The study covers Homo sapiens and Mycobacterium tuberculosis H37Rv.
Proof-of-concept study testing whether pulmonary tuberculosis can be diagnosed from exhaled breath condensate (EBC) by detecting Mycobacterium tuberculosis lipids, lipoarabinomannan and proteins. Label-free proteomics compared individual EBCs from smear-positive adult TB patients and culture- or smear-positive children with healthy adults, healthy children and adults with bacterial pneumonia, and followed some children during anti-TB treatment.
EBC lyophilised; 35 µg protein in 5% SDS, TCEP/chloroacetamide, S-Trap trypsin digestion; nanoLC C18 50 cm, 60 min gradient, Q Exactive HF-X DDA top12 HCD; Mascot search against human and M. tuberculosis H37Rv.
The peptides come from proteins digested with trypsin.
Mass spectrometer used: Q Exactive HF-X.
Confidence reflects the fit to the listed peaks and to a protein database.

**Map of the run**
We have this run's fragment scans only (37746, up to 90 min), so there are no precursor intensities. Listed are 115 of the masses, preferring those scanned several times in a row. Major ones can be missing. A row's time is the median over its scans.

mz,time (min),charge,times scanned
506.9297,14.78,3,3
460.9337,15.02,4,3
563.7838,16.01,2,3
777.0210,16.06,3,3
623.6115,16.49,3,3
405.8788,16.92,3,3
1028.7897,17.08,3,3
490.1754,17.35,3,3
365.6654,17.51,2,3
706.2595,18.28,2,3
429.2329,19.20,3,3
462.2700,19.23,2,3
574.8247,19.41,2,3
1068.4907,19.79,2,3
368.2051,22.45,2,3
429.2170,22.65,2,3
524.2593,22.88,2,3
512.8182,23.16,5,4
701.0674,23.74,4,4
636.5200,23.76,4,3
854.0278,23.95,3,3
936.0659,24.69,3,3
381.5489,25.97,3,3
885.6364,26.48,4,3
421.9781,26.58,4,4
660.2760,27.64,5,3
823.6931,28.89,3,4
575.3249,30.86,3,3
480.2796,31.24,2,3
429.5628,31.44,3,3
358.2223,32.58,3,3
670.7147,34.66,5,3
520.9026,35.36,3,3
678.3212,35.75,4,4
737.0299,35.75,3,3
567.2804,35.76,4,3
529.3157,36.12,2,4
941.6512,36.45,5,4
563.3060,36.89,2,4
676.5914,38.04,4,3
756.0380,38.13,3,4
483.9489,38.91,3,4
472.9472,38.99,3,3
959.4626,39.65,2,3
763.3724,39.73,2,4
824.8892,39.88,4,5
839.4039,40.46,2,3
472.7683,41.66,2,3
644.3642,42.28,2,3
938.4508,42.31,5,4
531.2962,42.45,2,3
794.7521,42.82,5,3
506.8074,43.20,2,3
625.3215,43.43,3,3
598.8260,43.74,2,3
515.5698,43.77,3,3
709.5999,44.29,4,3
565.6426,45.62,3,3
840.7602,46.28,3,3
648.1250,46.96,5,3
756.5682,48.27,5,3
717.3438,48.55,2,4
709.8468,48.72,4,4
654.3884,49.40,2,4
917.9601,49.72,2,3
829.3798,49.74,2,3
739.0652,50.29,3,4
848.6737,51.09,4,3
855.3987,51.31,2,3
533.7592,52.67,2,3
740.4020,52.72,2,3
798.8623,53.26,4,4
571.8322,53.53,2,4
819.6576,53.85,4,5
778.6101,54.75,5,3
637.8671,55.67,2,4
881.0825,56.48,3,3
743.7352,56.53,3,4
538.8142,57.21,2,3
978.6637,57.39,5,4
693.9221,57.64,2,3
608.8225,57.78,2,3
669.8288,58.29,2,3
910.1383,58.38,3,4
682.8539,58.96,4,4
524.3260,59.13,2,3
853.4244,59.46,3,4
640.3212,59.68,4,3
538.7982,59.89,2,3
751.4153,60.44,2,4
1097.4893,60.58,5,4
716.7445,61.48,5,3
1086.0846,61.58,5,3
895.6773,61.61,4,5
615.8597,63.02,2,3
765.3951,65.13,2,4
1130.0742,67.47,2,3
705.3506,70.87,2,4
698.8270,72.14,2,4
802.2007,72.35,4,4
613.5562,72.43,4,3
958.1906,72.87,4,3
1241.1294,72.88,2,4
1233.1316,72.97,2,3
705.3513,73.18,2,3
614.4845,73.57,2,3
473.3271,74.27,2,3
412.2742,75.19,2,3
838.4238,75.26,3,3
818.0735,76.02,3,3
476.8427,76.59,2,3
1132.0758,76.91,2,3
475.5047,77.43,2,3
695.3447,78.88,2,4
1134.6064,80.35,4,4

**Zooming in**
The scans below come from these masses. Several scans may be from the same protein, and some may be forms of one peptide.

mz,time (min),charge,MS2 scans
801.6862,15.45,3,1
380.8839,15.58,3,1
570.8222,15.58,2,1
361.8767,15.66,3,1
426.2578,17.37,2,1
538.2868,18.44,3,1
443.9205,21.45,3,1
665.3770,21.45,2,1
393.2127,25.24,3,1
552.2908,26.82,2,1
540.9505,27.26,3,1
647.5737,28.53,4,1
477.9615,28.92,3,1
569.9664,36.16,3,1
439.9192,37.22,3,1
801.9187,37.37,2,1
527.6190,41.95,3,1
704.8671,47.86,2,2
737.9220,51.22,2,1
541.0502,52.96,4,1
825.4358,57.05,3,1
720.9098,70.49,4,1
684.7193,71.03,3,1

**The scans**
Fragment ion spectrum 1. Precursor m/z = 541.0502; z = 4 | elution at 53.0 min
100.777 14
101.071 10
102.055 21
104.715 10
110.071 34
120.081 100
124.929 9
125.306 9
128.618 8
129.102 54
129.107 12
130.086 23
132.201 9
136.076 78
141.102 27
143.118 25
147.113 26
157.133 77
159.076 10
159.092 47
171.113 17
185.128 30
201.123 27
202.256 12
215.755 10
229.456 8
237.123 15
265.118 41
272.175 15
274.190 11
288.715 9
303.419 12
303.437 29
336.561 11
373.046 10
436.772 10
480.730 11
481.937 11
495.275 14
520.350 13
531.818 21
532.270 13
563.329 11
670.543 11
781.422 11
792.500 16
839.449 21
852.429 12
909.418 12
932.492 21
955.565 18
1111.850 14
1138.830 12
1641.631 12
Match: LALWGEHTGQLYSK(cam)FLLK (prob. 40%) / anything else (prob. 60%)
Source protein: Apolipoprotein B-100 (APOB, P04114), if the peptide is right
Peak labels: imm. F 120.081, imm. Y 136.076, a(2) 157.133, y(1)-H2O 129.102, imm. W 159.092, imm. H 110.071, b(2) 185.128, y(1) 147.113, y(1)-NH3 130.086, y(15)^2 932.492, imm. E 102.055, y(14)^2 839.449, y(7) 955.565, y(6) 792.500, y(4) 520.350, int(TG) 159.076, imm. Q 101.071

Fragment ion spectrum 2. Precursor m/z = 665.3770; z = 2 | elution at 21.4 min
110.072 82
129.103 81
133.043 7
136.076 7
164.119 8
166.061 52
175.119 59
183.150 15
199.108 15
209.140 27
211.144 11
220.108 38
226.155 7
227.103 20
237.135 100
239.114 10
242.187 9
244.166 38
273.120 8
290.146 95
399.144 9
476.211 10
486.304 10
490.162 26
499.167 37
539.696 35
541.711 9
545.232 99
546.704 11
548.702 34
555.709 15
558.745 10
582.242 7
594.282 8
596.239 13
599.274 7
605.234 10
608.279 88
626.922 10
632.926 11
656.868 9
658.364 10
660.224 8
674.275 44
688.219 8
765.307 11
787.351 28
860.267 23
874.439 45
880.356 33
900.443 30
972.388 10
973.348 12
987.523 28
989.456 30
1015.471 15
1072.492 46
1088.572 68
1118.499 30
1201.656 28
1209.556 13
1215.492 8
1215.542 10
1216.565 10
Match: KLTISEQNIQR (prob. 90%)
Source protein: Apolipoprotein B-100 (APOB, P04114)
Peak labels: y(9) 1088.572, y(1) 175.119, y(7) 874.439, y(10) 1201.656, y(8) 987.523, y(5) 658.364, b(2) 242.187, precursor-NH3^2 656.868

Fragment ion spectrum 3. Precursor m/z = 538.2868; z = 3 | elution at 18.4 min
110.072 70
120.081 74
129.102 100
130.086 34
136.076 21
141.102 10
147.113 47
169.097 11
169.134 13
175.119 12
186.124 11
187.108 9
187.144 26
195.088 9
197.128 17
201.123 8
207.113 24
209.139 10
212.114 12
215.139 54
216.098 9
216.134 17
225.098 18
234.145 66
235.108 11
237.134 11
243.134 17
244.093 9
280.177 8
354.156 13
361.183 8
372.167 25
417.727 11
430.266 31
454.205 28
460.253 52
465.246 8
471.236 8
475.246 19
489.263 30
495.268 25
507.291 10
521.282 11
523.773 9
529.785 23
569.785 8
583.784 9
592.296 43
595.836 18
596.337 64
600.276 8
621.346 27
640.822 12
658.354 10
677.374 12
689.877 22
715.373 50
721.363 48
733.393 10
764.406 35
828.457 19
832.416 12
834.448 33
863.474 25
Match: FSHVEK(cam)LGNNPVSK (prob. 90%)
Source protein: Apolipoprotein B-100 (APOB, P04114)
Peak labels: y(1)-H2O 129.102, imm. F 120.081, imm. H 110.072, y(2) 234.145, y(12)^3 460.253, y(7) 715.373, y(1) 147.113, b(10)^2 592.296, y(1)-NH3 130.086, y(4) 430.266, y(13)^3 489.263, y(11)^2 621.346, b(3) 372.167, a(2) 207.113, y(12)^2 689.877, y(8) 828.457, int(SH) 225.098, y(2)-H2O 216.134, int(PV) 197.128, int(PV-CO) 169.134, b(3)-H2O 354.156, b(11)^2 640.822, int(HV) 237.134, b(2) 235.108, int(VS-H2O) 169.097, int(HV-CO) 209.139, y(13)^2 733.393, y(9)^2 507.291, y(6) 658.354, int(VS) 187.108, b(10)-NH3^2 583.784, b(4) 471.236, b(5) 600.276

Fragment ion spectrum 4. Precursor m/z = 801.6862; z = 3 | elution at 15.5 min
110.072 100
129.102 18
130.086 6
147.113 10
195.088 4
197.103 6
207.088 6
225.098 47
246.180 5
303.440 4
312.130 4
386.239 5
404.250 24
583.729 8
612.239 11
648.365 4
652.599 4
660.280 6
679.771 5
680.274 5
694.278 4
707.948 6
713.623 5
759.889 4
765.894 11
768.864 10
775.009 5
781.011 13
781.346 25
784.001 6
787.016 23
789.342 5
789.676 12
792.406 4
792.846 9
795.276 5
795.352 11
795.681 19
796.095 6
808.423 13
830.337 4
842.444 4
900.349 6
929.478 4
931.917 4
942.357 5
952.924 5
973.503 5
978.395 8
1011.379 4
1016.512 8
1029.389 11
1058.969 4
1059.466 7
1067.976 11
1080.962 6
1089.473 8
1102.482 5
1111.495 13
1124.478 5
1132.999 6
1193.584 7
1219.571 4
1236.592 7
Match: HSSWSEGEEHGYSSGHSRGTVK selected as M+2 (prob. 90%)
Source protein: Filaggrin-2 (FLG2, Q5D862)
Peak labels: imm. H 110.072, b(2) 225.098, y(4) 404.250, precursor-NH3^3 iso1 795.681, y(1)-H2O 129.102, precursor-NH3^3 795.352, b(11)^2 612.239, b(9) 1029.389, y(1) 147.113, b(10)^2 583.729, y(1)-NH3 130.086, b(2)-H2O 207.088, a(2) 197.103, b(8) 900.349, y(2) 246.180, y(4)-H2O 386.239, int(HG) 195.088, b(9)-H2O 1011.379, b(3) 312.130

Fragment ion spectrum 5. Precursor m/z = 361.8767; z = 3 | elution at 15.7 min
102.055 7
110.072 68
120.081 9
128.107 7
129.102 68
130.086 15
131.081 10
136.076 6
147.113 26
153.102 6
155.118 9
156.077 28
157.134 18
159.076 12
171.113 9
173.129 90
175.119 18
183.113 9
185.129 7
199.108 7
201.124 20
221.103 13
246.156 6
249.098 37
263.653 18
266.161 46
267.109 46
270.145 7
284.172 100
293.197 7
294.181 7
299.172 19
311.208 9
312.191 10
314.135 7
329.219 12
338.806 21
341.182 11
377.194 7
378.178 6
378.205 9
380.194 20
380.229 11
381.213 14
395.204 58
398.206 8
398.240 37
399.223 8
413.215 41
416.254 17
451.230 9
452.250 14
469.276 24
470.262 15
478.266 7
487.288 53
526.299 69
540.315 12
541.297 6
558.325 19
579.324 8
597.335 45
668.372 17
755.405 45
Match: KSISAALEHK (prob. 99%)
Source protein: Apolipoprotein B-100 (APOB, P04114)
Peak labels: y(2) 284.172, int(SI-CO) 173.129, y(4) 526.299, imm. H 110.072, y(1)-H2O 129.102, y(3)-H2O 395.204, b(5) 487.288, int(EH) 267.109, y(2)-H2O 266.161, y(5) 597.335, y(7) 755.405, y(3) 413.215, int(EH-H2O) 249.098, b(4)-H2O 398.240, y(1) 147.113, b(5)-H2O 469.276, int(SI) 201.124, int(LEH) 380.194, y(5)^2 299.172, b(6) 558.325, int(AL-CO) 157.134, y(4)^2 263.653, y(6) 668.372, b(4) 416.254, b(5)-NH3 470.262, y(1)-NH3 130.086, b(3) 329.219, b(6)-H2O 540.315, int(SA) 159.076, int(SA-CO) 131.081, b(3)-NH3 312.191, int(ALEH) 451.230, int(SI-H2O) 183.113, b(3)-H2O 311.208, y(7)^2 378.205, b(4)-NH3 399.223, y(5)-H2O 579.324, int(AL) 185.129, y(9)^2 478.266, imm. E 102.055, b(2)-NH3 199.108, b(6)-NH3 541.297

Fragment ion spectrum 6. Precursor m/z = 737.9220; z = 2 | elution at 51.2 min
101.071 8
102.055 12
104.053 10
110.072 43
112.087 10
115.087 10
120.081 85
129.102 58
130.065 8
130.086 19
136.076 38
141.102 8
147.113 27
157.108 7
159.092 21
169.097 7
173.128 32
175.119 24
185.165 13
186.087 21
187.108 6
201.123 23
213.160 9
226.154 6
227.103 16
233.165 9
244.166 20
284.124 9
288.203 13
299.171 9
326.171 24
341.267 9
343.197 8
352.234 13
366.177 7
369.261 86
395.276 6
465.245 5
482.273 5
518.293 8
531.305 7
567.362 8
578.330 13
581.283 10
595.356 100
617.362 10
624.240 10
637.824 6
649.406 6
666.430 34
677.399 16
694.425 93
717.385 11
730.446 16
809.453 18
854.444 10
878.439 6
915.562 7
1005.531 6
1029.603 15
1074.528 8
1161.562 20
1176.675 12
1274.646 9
Match: ANLFNK(cam)LVTELR (prob. 75%) / anything else (prob. 25%)
Source protein: Apolipoprotein B-100 (APOB, P04114), if the peptide is right
Peak labels: imm. F 120.081, y(1) 175.119, b(2) 186.087, y(6) 730.446, y(8) 1029.603, y(2) 288.203, y(9) 1176.675, imm. E 102.055, y(5) 617.362, imm. R-NH3 112.087, b(3) 299.171, y(4) 518.293, y(7) 915.562, y(1)-H2O 157.108

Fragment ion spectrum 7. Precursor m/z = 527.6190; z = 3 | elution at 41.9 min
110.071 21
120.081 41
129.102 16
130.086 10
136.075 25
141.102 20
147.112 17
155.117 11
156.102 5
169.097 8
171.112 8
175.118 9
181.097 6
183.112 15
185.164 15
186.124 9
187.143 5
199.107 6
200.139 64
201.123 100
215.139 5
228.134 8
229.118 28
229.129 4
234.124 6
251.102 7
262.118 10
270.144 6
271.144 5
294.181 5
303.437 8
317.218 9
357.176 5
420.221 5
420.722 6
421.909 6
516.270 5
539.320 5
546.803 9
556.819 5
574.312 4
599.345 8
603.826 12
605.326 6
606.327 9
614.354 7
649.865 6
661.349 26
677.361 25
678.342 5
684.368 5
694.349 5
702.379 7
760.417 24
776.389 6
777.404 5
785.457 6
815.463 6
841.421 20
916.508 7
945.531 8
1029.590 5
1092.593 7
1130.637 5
Match: NIFNFK(cam)VSQEGLK (prob. 90%)
Source protein: Apolipoprotein B-100 (APOB, P04114)
Peak labels: a(2) 200.139, imm. F 120.081, y(6) 661.349, y(11)^2 677.361, y(7) 760.417, y(1) 147.112, y(1)-H2O 129.102, y(10)^2 603.826, y(1)-NH3 130.086, y(3) 317.218, y(9)^2 546.803, y(8) 945.531, b(2) 228.134, y(9) 1092.593, y(5) 574.312

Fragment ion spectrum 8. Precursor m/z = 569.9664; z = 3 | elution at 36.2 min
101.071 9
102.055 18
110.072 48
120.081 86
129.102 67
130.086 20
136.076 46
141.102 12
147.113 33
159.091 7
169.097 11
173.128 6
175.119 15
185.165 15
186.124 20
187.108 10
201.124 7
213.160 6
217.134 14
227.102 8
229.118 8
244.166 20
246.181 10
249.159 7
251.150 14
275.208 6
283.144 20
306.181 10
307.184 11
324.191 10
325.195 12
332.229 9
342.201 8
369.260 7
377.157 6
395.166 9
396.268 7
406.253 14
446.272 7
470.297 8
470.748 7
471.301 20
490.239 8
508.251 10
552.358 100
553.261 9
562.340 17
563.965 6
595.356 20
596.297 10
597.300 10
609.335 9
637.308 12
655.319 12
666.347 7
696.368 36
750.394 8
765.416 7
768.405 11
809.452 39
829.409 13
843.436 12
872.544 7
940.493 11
Match: EQHLFLPFSYK(cam)NK (prob. 70%) / anything else (prob. 30%)
Source protein: Apolipoprotein B-100 (APOB, P04114), if the peptide is right
Peak labels: imm. F 120.081, y(1)-H2O 129.102, imm. H 110.072, imm. Y 136.076, y(5) 696.368, y(1) 147.113, y(1)-NH3 130.086, a(1) 102.055, y(6) 843.436, b(5) 655.319, b(5)-H2O 637.308, b(6) 768.405, y(7) 940.493, b(4) 508.251, b(3) 395.166, y(4) 609.335, imm. Q 101.071, b(4)-H2O 490.239, b(6)-H2O 750.394, y(7)^2 470.748, y(3) 446.272, b(3)-H2O 377.157, precursor-H2O^3 563.965

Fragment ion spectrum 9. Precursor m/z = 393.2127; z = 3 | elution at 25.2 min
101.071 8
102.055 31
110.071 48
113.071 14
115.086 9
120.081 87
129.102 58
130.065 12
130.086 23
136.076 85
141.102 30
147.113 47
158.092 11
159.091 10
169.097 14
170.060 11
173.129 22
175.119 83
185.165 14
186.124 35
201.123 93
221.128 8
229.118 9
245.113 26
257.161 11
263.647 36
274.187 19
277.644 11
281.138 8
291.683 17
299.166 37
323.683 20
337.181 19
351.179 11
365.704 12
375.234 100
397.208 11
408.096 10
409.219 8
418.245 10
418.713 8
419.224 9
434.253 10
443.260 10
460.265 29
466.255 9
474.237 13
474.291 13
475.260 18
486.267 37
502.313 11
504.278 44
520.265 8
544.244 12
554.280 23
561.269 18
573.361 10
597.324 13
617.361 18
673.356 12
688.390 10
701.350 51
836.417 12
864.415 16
Match: DLK(cam)M(ox)LETVR (prob. 75%) / anything else (prob. 25%)
Source protein: Apolipoprotein B-100 (APOB, P04114), if the peptide is right
Peak labels: y(3) 375.234, a(2) 201.123, y(1) 175.119, y(4) 504.278, y(4)-H2O 486.267, imm. E 102.055, y(2) 274.187, y(5) 617.361, y(7)^2 475.260, b(4) 561.269, b(4)-NH3 544.244, y(2)-NH3 257.161, b(3)-NH3 397.208, y(1)-NH3 158.092, y(7)-CH4SO^2 443.260, y(7)-H2O^2 466.255, b(2) 229.118, b(4)^2 281.138

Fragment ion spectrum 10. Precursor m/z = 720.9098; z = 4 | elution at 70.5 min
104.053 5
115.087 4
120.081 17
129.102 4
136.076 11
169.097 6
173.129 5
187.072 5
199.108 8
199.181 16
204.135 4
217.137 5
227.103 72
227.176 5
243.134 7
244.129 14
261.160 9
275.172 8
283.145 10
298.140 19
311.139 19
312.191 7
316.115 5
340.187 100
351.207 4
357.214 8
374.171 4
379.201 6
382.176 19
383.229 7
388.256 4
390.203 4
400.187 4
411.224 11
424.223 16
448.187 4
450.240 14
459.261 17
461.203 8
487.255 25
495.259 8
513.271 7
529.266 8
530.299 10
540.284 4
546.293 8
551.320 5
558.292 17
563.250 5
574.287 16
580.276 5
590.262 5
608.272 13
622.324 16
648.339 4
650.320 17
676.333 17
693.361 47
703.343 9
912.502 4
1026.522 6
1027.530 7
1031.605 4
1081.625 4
Match: no confident match

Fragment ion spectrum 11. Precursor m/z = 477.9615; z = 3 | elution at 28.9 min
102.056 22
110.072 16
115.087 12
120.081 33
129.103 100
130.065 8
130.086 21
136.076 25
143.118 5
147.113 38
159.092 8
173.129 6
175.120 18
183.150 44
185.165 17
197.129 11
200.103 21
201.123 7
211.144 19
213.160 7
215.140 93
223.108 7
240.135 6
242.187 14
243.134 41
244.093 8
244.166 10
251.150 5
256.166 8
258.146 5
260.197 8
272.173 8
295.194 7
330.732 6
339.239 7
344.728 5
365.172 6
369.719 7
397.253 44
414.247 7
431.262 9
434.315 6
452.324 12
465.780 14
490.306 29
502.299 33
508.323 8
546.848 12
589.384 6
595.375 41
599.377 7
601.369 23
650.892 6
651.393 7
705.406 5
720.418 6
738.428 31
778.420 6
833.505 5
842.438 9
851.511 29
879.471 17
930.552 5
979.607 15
Match: LEPLKLHVAGNLK (prob. 99%)
Source protein: Apolipoprotein B-100 (APOB, P04114)
Peak labels: y(1)-H2O 129.103, a(2) 215.140, int(PL-CO) 183.150, y(11)^3 397.253, y(11)^2 595.375, b(2) 243.134, y(1) 147.113, y(5) 502.299, y(7) 738.428, y(8) 851.511, y(9)^2 490.306, y(6) 601.369, imm. E 102.056, y(1)-NH3 130.086, int(PL) 211.144, imm. H 110.072, y(9) 979.607, y(2)-H2O 242.187, y(10)^2 546.848, int(PLKL) 452.324, y(4) 431.262, y(2) 260.197, y(7)^2 369.719, y(12)-H2O^2 iso1 651.393, int(PLK) 339.239, int(PLKLH) 589.384, y(12)-H2O^2 650.892, int(LH) 251.150

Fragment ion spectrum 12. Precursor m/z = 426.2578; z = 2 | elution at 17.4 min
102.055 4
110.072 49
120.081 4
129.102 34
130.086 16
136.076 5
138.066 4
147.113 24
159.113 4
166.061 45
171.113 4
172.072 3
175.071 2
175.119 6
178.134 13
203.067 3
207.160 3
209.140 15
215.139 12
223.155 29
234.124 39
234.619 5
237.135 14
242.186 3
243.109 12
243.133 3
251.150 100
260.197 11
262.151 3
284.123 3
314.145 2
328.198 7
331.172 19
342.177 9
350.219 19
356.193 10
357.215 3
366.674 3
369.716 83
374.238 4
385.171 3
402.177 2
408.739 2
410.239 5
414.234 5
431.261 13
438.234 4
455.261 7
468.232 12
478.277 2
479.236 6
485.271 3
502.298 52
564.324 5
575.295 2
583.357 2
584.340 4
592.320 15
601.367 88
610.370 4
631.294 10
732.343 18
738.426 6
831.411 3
Against scan 11, this peptide measures about 580.36 Da lighter. The peaks in common include scan 11's y(1), y(2), y(4), y(5), y(6), y(7) and y(7)^2.
Match: LHVAGNLK (prob. 99%)
Source protein: Apolipoprotein B-100 (APOB, P04114)
Peak labels: b(2) 251.150, y(6) 601.367, y(7)^2 369.716, y(5) 502.298, imm. H 110.072, y(1)-H2O 129.102, a(2) 223.155, y(1) 147.113, b(3) 350.219, y(1)-NH3 130.086, int(HV-CO) 209.140, b(6) 592.320, int(HV) 237.135, y(4) 431.261, int(AGN) 243.109, y(2) 260.197, int(AGNL) 356.193, int(VAGN) 342.177, y(7) 738.426, a(6) 564.324, y(4)-NH3 414.234, y(3) 374.238, int(VA) 171.113, y(6)-NH3 584.340, y(2)-H2O 242.186, y(5)-NH3 485.271, y(3)-NH3 357.215, int(GN) 172.072, b(6)-NH3 575.295, b(5) 478.277

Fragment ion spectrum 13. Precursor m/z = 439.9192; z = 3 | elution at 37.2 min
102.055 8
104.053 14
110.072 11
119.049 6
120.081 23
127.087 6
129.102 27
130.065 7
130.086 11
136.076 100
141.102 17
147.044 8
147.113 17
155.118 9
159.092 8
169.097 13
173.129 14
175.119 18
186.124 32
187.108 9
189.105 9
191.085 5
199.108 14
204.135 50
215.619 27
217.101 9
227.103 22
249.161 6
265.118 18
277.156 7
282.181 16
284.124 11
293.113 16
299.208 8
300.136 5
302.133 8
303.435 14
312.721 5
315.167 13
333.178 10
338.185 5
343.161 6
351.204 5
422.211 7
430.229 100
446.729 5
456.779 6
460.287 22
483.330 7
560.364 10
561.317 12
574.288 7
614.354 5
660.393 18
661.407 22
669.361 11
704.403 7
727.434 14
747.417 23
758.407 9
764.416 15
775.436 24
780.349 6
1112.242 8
Match: YELK(cam)LAIPEGK (prob. 90%)
Source protein: Apolipoprotein B-100 (APOB, P04114)
Peak labels: imm. Y 136.076, y(4) 430.229, y(2) 204.135, y(2)-H2O 186.124, y(1)-H2O 129.102, y(4)^2 215.619, b(6) 775.436, int(PE) 227.103, a(2) 265.118, y(1) 147.113, int(AIP) 282.181, b(2) 293.113, int(PE-CO) 199.108, y(7) 727.434, y(3)-H2O 315.167, int(PEG) 284.124, y(1)-NH3 130.086, y(3) 333.178, y(2)-NH3 187.108, b(6)-NH3 758.407, imm. E 102.055, int(LK(cam)) 299.208, int(LK(cam)LA) 483.330, b(4)-NH3 574.288, b(5) 704.403, y(8)^2 456.779, y(6) 614.354

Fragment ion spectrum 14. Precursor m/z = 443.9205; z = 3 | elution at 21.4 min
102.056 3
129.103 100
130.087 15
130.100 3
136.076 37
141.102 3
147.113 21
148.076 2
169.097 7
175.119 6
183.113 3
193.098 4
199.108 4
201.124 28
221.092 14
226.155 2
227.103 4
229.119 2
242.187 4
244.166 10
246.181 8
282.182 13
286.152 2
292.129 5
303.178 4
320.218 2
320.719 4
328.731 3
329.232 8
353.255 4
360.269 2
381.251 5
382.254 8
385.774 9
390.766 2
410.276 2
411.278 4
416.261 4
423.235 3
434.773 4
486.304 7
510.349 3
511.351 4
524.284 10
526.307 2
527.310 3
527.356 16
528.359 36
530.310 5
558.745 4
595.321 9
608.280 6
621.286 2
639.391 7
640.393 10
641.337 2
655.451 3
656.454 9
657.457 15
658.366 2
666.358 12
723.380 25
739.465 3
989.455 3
The same neutral mass as scan 2, in a different charge state and at about the same time. The peaks in common include scan 2's b(2), y(1) and y(5).
Match: KLTISEQNIQR (prob. 90%)
Source protein: Apolipoprotein B-100 (APOB, P04114)
Peak labels: y(1) 175.119, y(4) 530.310, y(3) 416.261, b(2) 242.187, y(2) 303.178, imm. E 102.056, y(2)-NH3 286.152, y(5)-NH3 641.337, y(5) 658.366
Probably mixed in: YGAATFTR (2+, m/z 443.72): b(2) 221.092, b(3) 292.129, y(3) 423.235, y(4) 524.284, y(5) 595.321, y(6) 666.358, y(7) 723.380

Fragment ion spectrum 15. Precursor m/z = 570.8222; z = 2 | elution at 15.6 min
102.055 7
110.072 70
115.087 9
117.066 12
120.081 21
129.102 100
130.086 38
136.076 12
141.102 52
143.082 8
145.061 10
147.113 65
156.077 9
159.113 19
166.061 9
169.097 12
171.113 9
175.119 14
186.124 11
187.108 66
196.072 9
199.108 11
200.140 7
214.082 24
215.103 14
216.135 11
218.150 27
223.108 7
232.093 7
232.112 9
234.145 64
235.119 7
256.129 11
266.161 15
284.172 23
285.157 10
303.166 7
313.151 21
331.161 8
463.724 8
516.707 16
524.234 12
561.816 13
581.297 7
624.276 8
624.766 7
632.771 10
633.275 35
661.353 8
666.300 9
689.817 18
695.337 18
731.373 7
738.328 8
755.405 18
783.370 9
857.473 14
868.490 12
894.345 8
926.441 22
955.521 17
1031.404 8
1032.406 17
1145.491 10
Relative to scan 5, the neutral mass is about 57.02 Da heavier. Shared peaks include scan 5's y(1), y(2) and y(7).
Match: K(cam)SISAALEHK (prob. 85%) / (cam)-KSISAALEHK (prob. 5%)
Source protein: Apolipoprotein B-100 (APOB, P04114)
Peak labels for the first candidate: y(1)-H2O 129.102, imm. H 110.072, y(1) 147.113, y(1)-NH3 130.086, y(2) 284.172, y(7) 755.405, y(9) 955.521, y(2)-H2O 266.161, b(8) 857.473, precursor-H2O^2 561.816, y(8) 868.490, b(2)-NH3 256.129, imm. E 102.055

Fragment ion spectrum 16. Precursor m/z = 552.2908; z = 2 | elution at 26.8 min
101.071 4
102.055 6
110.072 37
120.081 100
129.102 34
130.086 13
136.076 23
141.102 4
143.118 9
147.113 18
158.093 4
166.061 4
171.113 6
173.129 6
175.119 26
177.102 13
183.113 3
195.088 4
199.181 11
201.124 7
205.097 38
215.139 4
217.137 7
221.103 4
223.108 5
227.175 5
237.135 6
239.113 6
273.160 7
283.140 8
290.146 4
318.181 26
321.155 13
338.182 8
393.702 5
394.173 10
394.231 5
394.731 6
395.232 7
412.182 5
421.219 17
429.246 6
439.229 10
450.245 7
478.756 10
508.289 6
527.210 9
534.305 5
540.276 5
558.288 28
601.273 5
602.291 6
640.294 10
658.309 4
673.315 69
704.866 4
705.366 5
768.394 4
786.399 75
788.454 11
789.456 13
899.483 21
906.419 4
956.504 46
Match: unassigned

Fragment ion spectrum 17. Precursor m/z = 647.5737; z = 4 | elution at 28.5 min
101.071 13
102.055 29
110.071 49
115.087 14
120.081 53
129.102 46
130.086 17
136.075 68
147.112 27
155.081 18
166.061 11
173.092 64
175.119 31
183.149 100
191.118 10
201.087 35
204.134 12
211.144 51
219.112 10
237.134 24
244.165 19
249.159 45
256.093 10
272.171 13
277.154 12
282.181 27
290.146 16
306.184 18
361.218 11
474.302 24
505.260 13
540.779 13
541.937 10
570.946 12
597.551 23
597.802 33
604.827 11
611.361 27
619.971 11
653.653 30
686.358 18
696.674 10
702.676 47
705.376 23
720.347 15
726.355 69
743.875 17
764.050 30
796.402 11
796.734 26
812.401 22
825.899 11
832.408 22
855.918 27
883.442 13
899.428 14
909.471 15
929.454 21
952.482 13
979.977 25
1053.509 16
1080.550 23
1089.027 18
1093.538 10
Match: AEPLAFTFSHDYKGSTSHHLVSR (prob. 99%)
Source protein: Apolipoprotein B-100 (APOB, P04114)
Peak labels: int(PL-CO) 183.149, y(19)^3 726.355, imm. Y 136.075, a(2) 173.092, imm. F 120.081, int(PL) 211.144, imm. H 110.071, y(18)^3 702.676, b(2) 201.087, y(21)^4 iso1 597.802, y(1) 175.119, y(20)^3 764.050, y(17)^3 653.653, imm. E 102.055, int(PLA) 282.181, y(15)^2 855.918, y(5) 611.361, y(21)^3 iso1 796.734, y(17)^2 979.977, y(4) 474.302, y(21)^4 597.551, y(10) 1080.550, y(14)^2 812.401, y(16)^2 929.454, y(5)^2 306.184, y(19)^2 1089.027, y(12)^2 686.358, y(13)^2 743.875, y(18)^2 1053.509, y(10)^2 540.779, y(15)^3 570.946, y(3) 361.218, y(16)^3 619.971, y(11)^2 604.827, y(21)^3 796.402, int(AF) 219.112, int(AF-CO) 191.118, y(14)^3 541.937

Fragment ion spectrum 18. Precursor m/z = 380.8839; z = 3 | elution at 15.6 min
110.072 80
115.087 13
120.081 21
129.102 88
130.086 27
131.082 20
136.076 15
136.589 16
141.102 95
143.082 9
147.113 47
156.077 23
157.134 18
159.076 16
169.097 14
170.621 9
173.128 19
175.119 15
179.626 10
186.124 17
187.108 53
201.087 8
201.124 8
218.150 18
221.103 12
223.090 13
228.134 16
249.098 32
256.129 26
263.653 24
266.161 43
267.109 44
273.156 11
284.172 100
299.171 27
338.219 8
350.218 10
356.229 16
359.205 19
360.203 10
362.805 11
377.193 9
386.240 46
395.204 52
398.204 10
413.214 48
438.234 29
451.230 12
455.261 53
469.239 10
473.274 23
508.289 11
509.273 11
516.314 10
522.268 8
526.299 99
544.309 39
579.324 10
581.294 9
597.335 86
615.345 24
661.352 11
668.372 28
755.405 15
Same neutral mass as scan 15, at another charge and at about the same time. The peaks in common include that scan's y(1), y(2) and y(7).
Match: K(cam)SISAALEHK (prob. 70%) / (cam)-KSISAALEHK (prob. 20%)
Source protein: Apolipoprotein B-100 (APOB, P04114)
Peak labels for the first candidate: y(2) 284.172, y(4) 526.299, y(1)-H2O 129.102, y(5) 597.335, imm. H 110.072, b(4)-H2O 455.261, y(3)-H2O 395.204, y(3) 413.214, y(1) 147.113, b(3) 386.240, int(EH) 267.109, y(2)-H2O 266.161, b(5) 544.309, int(EH-H2O) 249.098, y(6) 668.372, y(1)-NH3 130.086, y(5)^2 299.171, b(2)-NH3 256.129, b(6) 615.345, y(4)^2 263.653, b(4) 473.274, int(SA-CO) 131.082, int(SI-CO) 173.128, b(4)-H2O^2 228.134, int(SA) 159.076, y(7) 755.405, int(AA-CO) 115.087, int(ALEH) 451.230, y(4)-NH3 509.273, y(4)-H2O 508.289, b(2) 273.156, a(5) 516.314, y(5)-H2O 579.324, int(AA) 143.082, int(SI) 201.124

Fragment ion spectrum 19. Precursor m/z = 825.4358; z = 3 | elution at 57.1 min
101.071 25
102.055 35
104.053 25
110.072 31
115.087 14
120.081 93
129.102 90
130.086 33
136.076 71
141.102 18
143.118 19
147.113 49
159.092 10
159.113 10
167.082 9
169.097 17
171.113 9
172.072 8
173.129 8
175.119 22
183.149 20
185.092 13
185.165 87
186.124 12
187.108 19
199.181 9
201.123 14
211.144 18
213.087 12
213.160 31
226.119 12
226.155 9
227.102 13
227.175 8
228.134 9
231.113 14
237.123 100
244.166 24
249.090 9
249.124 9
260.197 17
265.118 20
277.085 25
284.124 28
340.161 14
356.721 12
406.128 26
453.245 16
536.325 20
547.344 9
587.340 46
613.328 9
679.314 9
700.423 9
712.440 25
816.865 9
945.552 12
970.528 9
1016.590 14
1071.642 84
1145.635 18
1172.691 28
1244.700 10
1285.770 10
Match: VIGNMGQTMEQLTPELK(cam)SSILK (prob. 35%) / anything else (prob. 65%)
Source protein: Apolipoprotein B-100 (APOB, P04114), if the peptide is right
Peak labels: y(1)-H2O 129.102, a(2) 185.165, y(9) 1071.642, y(1) 147.113, imm. E 102.055, y(1)-NH3 130.086, b(2) 213.160, y(10) 1172.691, imm. Q 101.071, imm. M 104.053, y(9)^2 536.325, y(2) 260.197, y(11) 1285.770, y(5) 547.344

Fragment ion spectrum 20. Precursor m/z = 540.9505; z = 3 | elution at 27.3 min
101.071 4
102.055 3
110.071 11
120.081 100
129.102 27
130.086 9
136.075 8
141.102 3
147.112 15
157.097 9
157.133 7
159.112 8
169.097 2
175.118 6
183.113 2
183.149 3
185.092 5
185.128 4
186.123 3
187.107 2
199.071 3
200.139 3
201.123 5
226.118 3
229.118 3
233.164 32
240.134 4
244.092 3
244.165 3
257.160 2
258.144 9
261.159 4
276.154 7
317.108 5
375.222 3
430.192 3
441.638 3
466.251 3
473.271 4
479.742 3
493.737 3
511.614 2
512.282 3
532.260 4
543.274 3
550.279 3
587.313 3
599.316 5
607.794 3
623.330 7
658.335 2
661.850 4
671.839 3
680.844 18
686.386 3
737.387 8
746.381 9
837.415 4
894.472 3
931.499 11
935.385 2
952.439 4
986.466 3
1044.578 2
Match: FLDSNIK(cam)FSHVEK (prob. 90%)
Source protein: Apolipoprotein B-100 (APOB, P04114)
Peak labels: imm. F 120.081, a(2) 233.164, y(1)-H2O 129.102, y(11)^2 680.844, y(1) 147.112, imm. H 110.071, y(7) 931.499, y(6) 746.381, y(2)-H2O 258.144, y(1)-NH3 130.086, y(12)^2 737.387, y(10)^2 623.330, y(2) 276.154, int(DSN) 317.108, int(LD-CO) 201.123, y(5) 599.316, b(2) 261.159, imm. E 102.055, y(11)-H2O^2 671.839, y(7)^2 466.251, y(4) 512.282, y(3) 375.222, int(LD) 229.118, int(LDSN) 430.192, y(8) 1044.578

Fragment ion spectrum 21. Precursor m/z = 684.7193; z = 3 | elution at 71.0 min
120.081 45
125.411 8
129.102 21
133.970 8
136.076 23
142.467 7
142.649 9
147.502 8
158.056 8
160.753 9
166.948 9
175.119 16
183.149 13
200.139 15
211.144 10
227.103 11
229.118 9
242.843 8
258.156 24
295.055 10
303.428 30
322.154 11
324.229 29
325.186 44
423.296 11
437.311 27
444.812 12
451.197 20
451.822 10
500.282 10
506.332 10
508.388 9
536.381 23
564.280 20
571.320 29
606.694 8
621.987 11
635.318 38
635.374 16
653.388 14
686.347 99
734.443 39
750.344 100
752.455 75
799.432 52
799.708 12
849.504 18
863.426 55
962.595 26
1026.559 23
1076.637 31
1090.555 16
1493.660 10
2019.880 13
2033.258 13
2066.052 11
Match: VPLLLSEPINIIDALEM(ox)R (prob. 99%)
Source protein: Apolipoprotein B-100 (APOB, P04114)
Peak labels: y(6) 750.344, y(6)-CH4SO 686.347, b(7) 752.455, y(7) 863.426, y(7)-CH4SO 799.432, int(PIN) 325.186, b(7)-H2O 734.443, y(5) 635.318, b(10) 1076.637, y(5)-CH4SO 571.320, int(PLL) 324.229, int(PLLL) 437.311, b(9) 962.595, y(2)-CH4SO 258.156, b(5) 536.381, y(9)-CH4SO 1026.559, y(4) 564.280, y(3) 451.197, b(8) 849.504, y(9) 1090.555, y(1) 175.119, int(PLLLSE) 653.388, int(PL-CO) 183.149, b(4) 423.296, int(EP) 227.103, y(2) 322.154, int(PL) 211.144, y(4)-CH4SO 500.282, a(5) 508.388, int(ID) 229.118

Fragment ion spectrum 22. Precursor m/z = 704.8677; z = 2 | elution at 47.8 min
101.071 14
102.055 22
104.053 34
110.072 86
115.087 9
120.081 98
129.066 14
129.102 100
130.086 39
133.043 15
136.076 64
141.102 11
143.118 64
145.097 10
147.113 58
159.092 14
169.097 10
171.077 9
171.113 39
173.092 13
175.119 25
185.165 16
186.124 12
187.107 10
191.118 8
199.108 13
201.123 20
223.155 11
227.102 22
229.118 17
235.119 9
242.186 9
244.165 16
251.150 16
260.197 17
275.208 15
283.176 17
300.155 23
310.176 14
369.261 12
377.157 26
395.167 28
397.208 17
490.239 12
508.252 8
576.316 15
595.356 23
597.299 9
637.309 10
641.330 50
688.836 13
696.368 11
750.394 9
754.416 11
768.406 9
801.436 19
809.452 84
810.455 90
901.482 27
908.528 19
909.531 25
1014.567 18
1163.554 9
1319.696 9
Match: EQHLFLPFSYK (prob. 99%)
Source protein: Apolipoprotein B-100 (APOB, P04114)
Peak labels: y(1)-H2O 129.102, imm. F 120.081, imm. H 110.072, imm. Y 136.076, y(1) 147.113, y(5) 641.330, y(1)-NH3 130.086, b(3) 395.167, y(7) 901.482, b(3)-H2O 377.157, a(1) 102.055, y(8) 1014.567, y(3) 397.208, y(9)^2 576.316, imm. Q 101.071, y(2) 310.176, b(4)-H2O 490.239, y(6) 754.416, b(5)-H2O 637.309, b(6)-H2O 750.394, b(6) 768.406, b(4) 508.252

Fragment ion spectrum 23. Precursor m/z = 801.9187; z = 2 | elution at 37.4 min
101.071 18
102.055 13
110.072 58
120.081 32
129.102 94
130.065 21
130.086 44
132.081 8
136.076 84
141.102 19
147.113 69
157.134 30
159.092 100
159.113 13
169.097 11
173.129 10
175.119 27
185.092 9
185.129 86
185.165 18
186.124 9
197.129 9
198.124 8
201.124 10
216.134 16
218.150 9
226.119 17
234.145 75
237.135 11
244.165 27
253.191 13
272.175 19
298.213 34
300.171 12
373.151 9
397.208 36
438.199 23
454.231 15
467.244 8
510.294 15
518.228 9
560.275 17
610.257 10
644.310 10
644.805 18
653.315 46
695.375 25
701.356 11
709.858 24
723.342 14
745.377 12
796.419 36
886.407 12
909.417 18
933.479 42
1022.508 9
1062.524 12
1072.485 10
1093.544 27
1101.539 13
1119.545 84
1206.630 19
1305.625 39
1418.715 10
Match: LALWGEHTGQLYSK (prob. 99%)
Source protein: Apolipoprotein B-100 (APOB, P04114)
Peak labels: imm. W 159.092, y(1)-H2O 129.102, b(2) 185.129, y(10) 1119.545, imm. Y 136.076, y(2) 234.145, y(1) 147.113, imm. H 110.072, y(11)^2 653.315, y(1)-NH3 130.086, y(8) 933.479, y(11) 1305.625, y(7) 796.419, y(3) 397.208, b(3) 298.213, a(2) 157.134, b(10) 1093.544, y(6) 695.375, y(12)^2 709.858, int(LW-CO) 272.175, b(11) 1206.630, imm. Q 101.071, y(11)-NH3^2 644.805, y(10)^2 560.275, y(2)-H2O 216.134, y(4) 510.294, imm. E 102.055, y(10)-H2O 1101.539, y(9) 1062.524, y(13)^2 745.377, int(LW) 300.171, y(11)-H2O^2 644.310, y(12) 1418.715, int(WGE) 373.151, y(8)^2 467.244

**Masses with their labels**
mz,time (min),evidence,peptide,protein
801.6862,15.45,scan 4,HSSWSEGEEHGYSSGHSRGTVK selected as M+2,FLG2
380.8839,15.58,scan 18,K(cam)SISAALEHK (site uncertain),APOB
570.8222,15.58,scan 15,K(cam)SISAALEHK (site uncertain),APOB
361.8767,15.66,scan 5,KSISAALEHK,APOB
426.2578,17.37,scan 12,LHVAGNLK,APOB
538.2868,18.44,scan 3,FSHVEK(cam)LGNNPVSK,APOB
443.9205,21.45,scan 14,KLTISEQNIQR,APOB
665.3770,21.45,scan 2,KLTISEQNIQR,APOB
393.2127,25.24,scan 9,DLK(cam)M(ox)LETVR (uncertain),"APOB, if the peptide is right"
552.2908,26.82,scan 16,unknown,-
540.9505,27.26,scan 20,FLDSNIK(cam)FSHVEK,APOB
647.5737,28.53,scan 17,AEPLAFTFSHDYKGSTSHHLVSR,APOB
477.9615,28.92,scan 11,LEPLKLHVAGNLK,APOB
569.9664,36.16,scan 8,EQHLFLPFSYK(cam)NK (uncertain),"APOB, if the peptide is right"
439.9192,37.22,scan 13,YELK(cam)LAIPEGK,APOB
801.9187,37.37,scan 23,LALWGEHTGQLYSK,APOB
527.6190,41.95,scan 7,NIFNFK(cam)VSQEGLK,APOB
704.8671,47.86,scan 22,EQHLFLPFSYK,APOB
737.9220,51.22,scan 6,ANLFNK(cam)LVTELR (uncertain),"APOB, if the peptide is right"
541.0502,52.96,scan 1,LALWGEHTGQLYSK(cam)FLLK (only a guess),"APOB, if the peptide is right"
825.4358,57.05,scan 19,VIGNMGQTMEQLTPELK(cam)SSILK (only a guess),"APOB, if the peptide is right"
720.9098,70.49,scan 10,unknown,-
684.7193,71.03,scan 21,VPLLLSEPINIIDALEM(ox)R,APOB

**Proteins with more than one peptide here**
- Scans 2, 3, 5, 7, 11, 12, 13, 14, 15, 17, 18, 20, 21, 22 and 23: 12 peptides of Apolipoprotein B-100 (APOB, P04114). These scans cover residues 129-139, 263-273, 334-344, 1430-1450, 1725-1737, 1816-1828, 1917-1930, 1935-1967 and 2026-2043 of its 4563 residues. Scans 1, 6, 8, 9 and 19 may belong here too.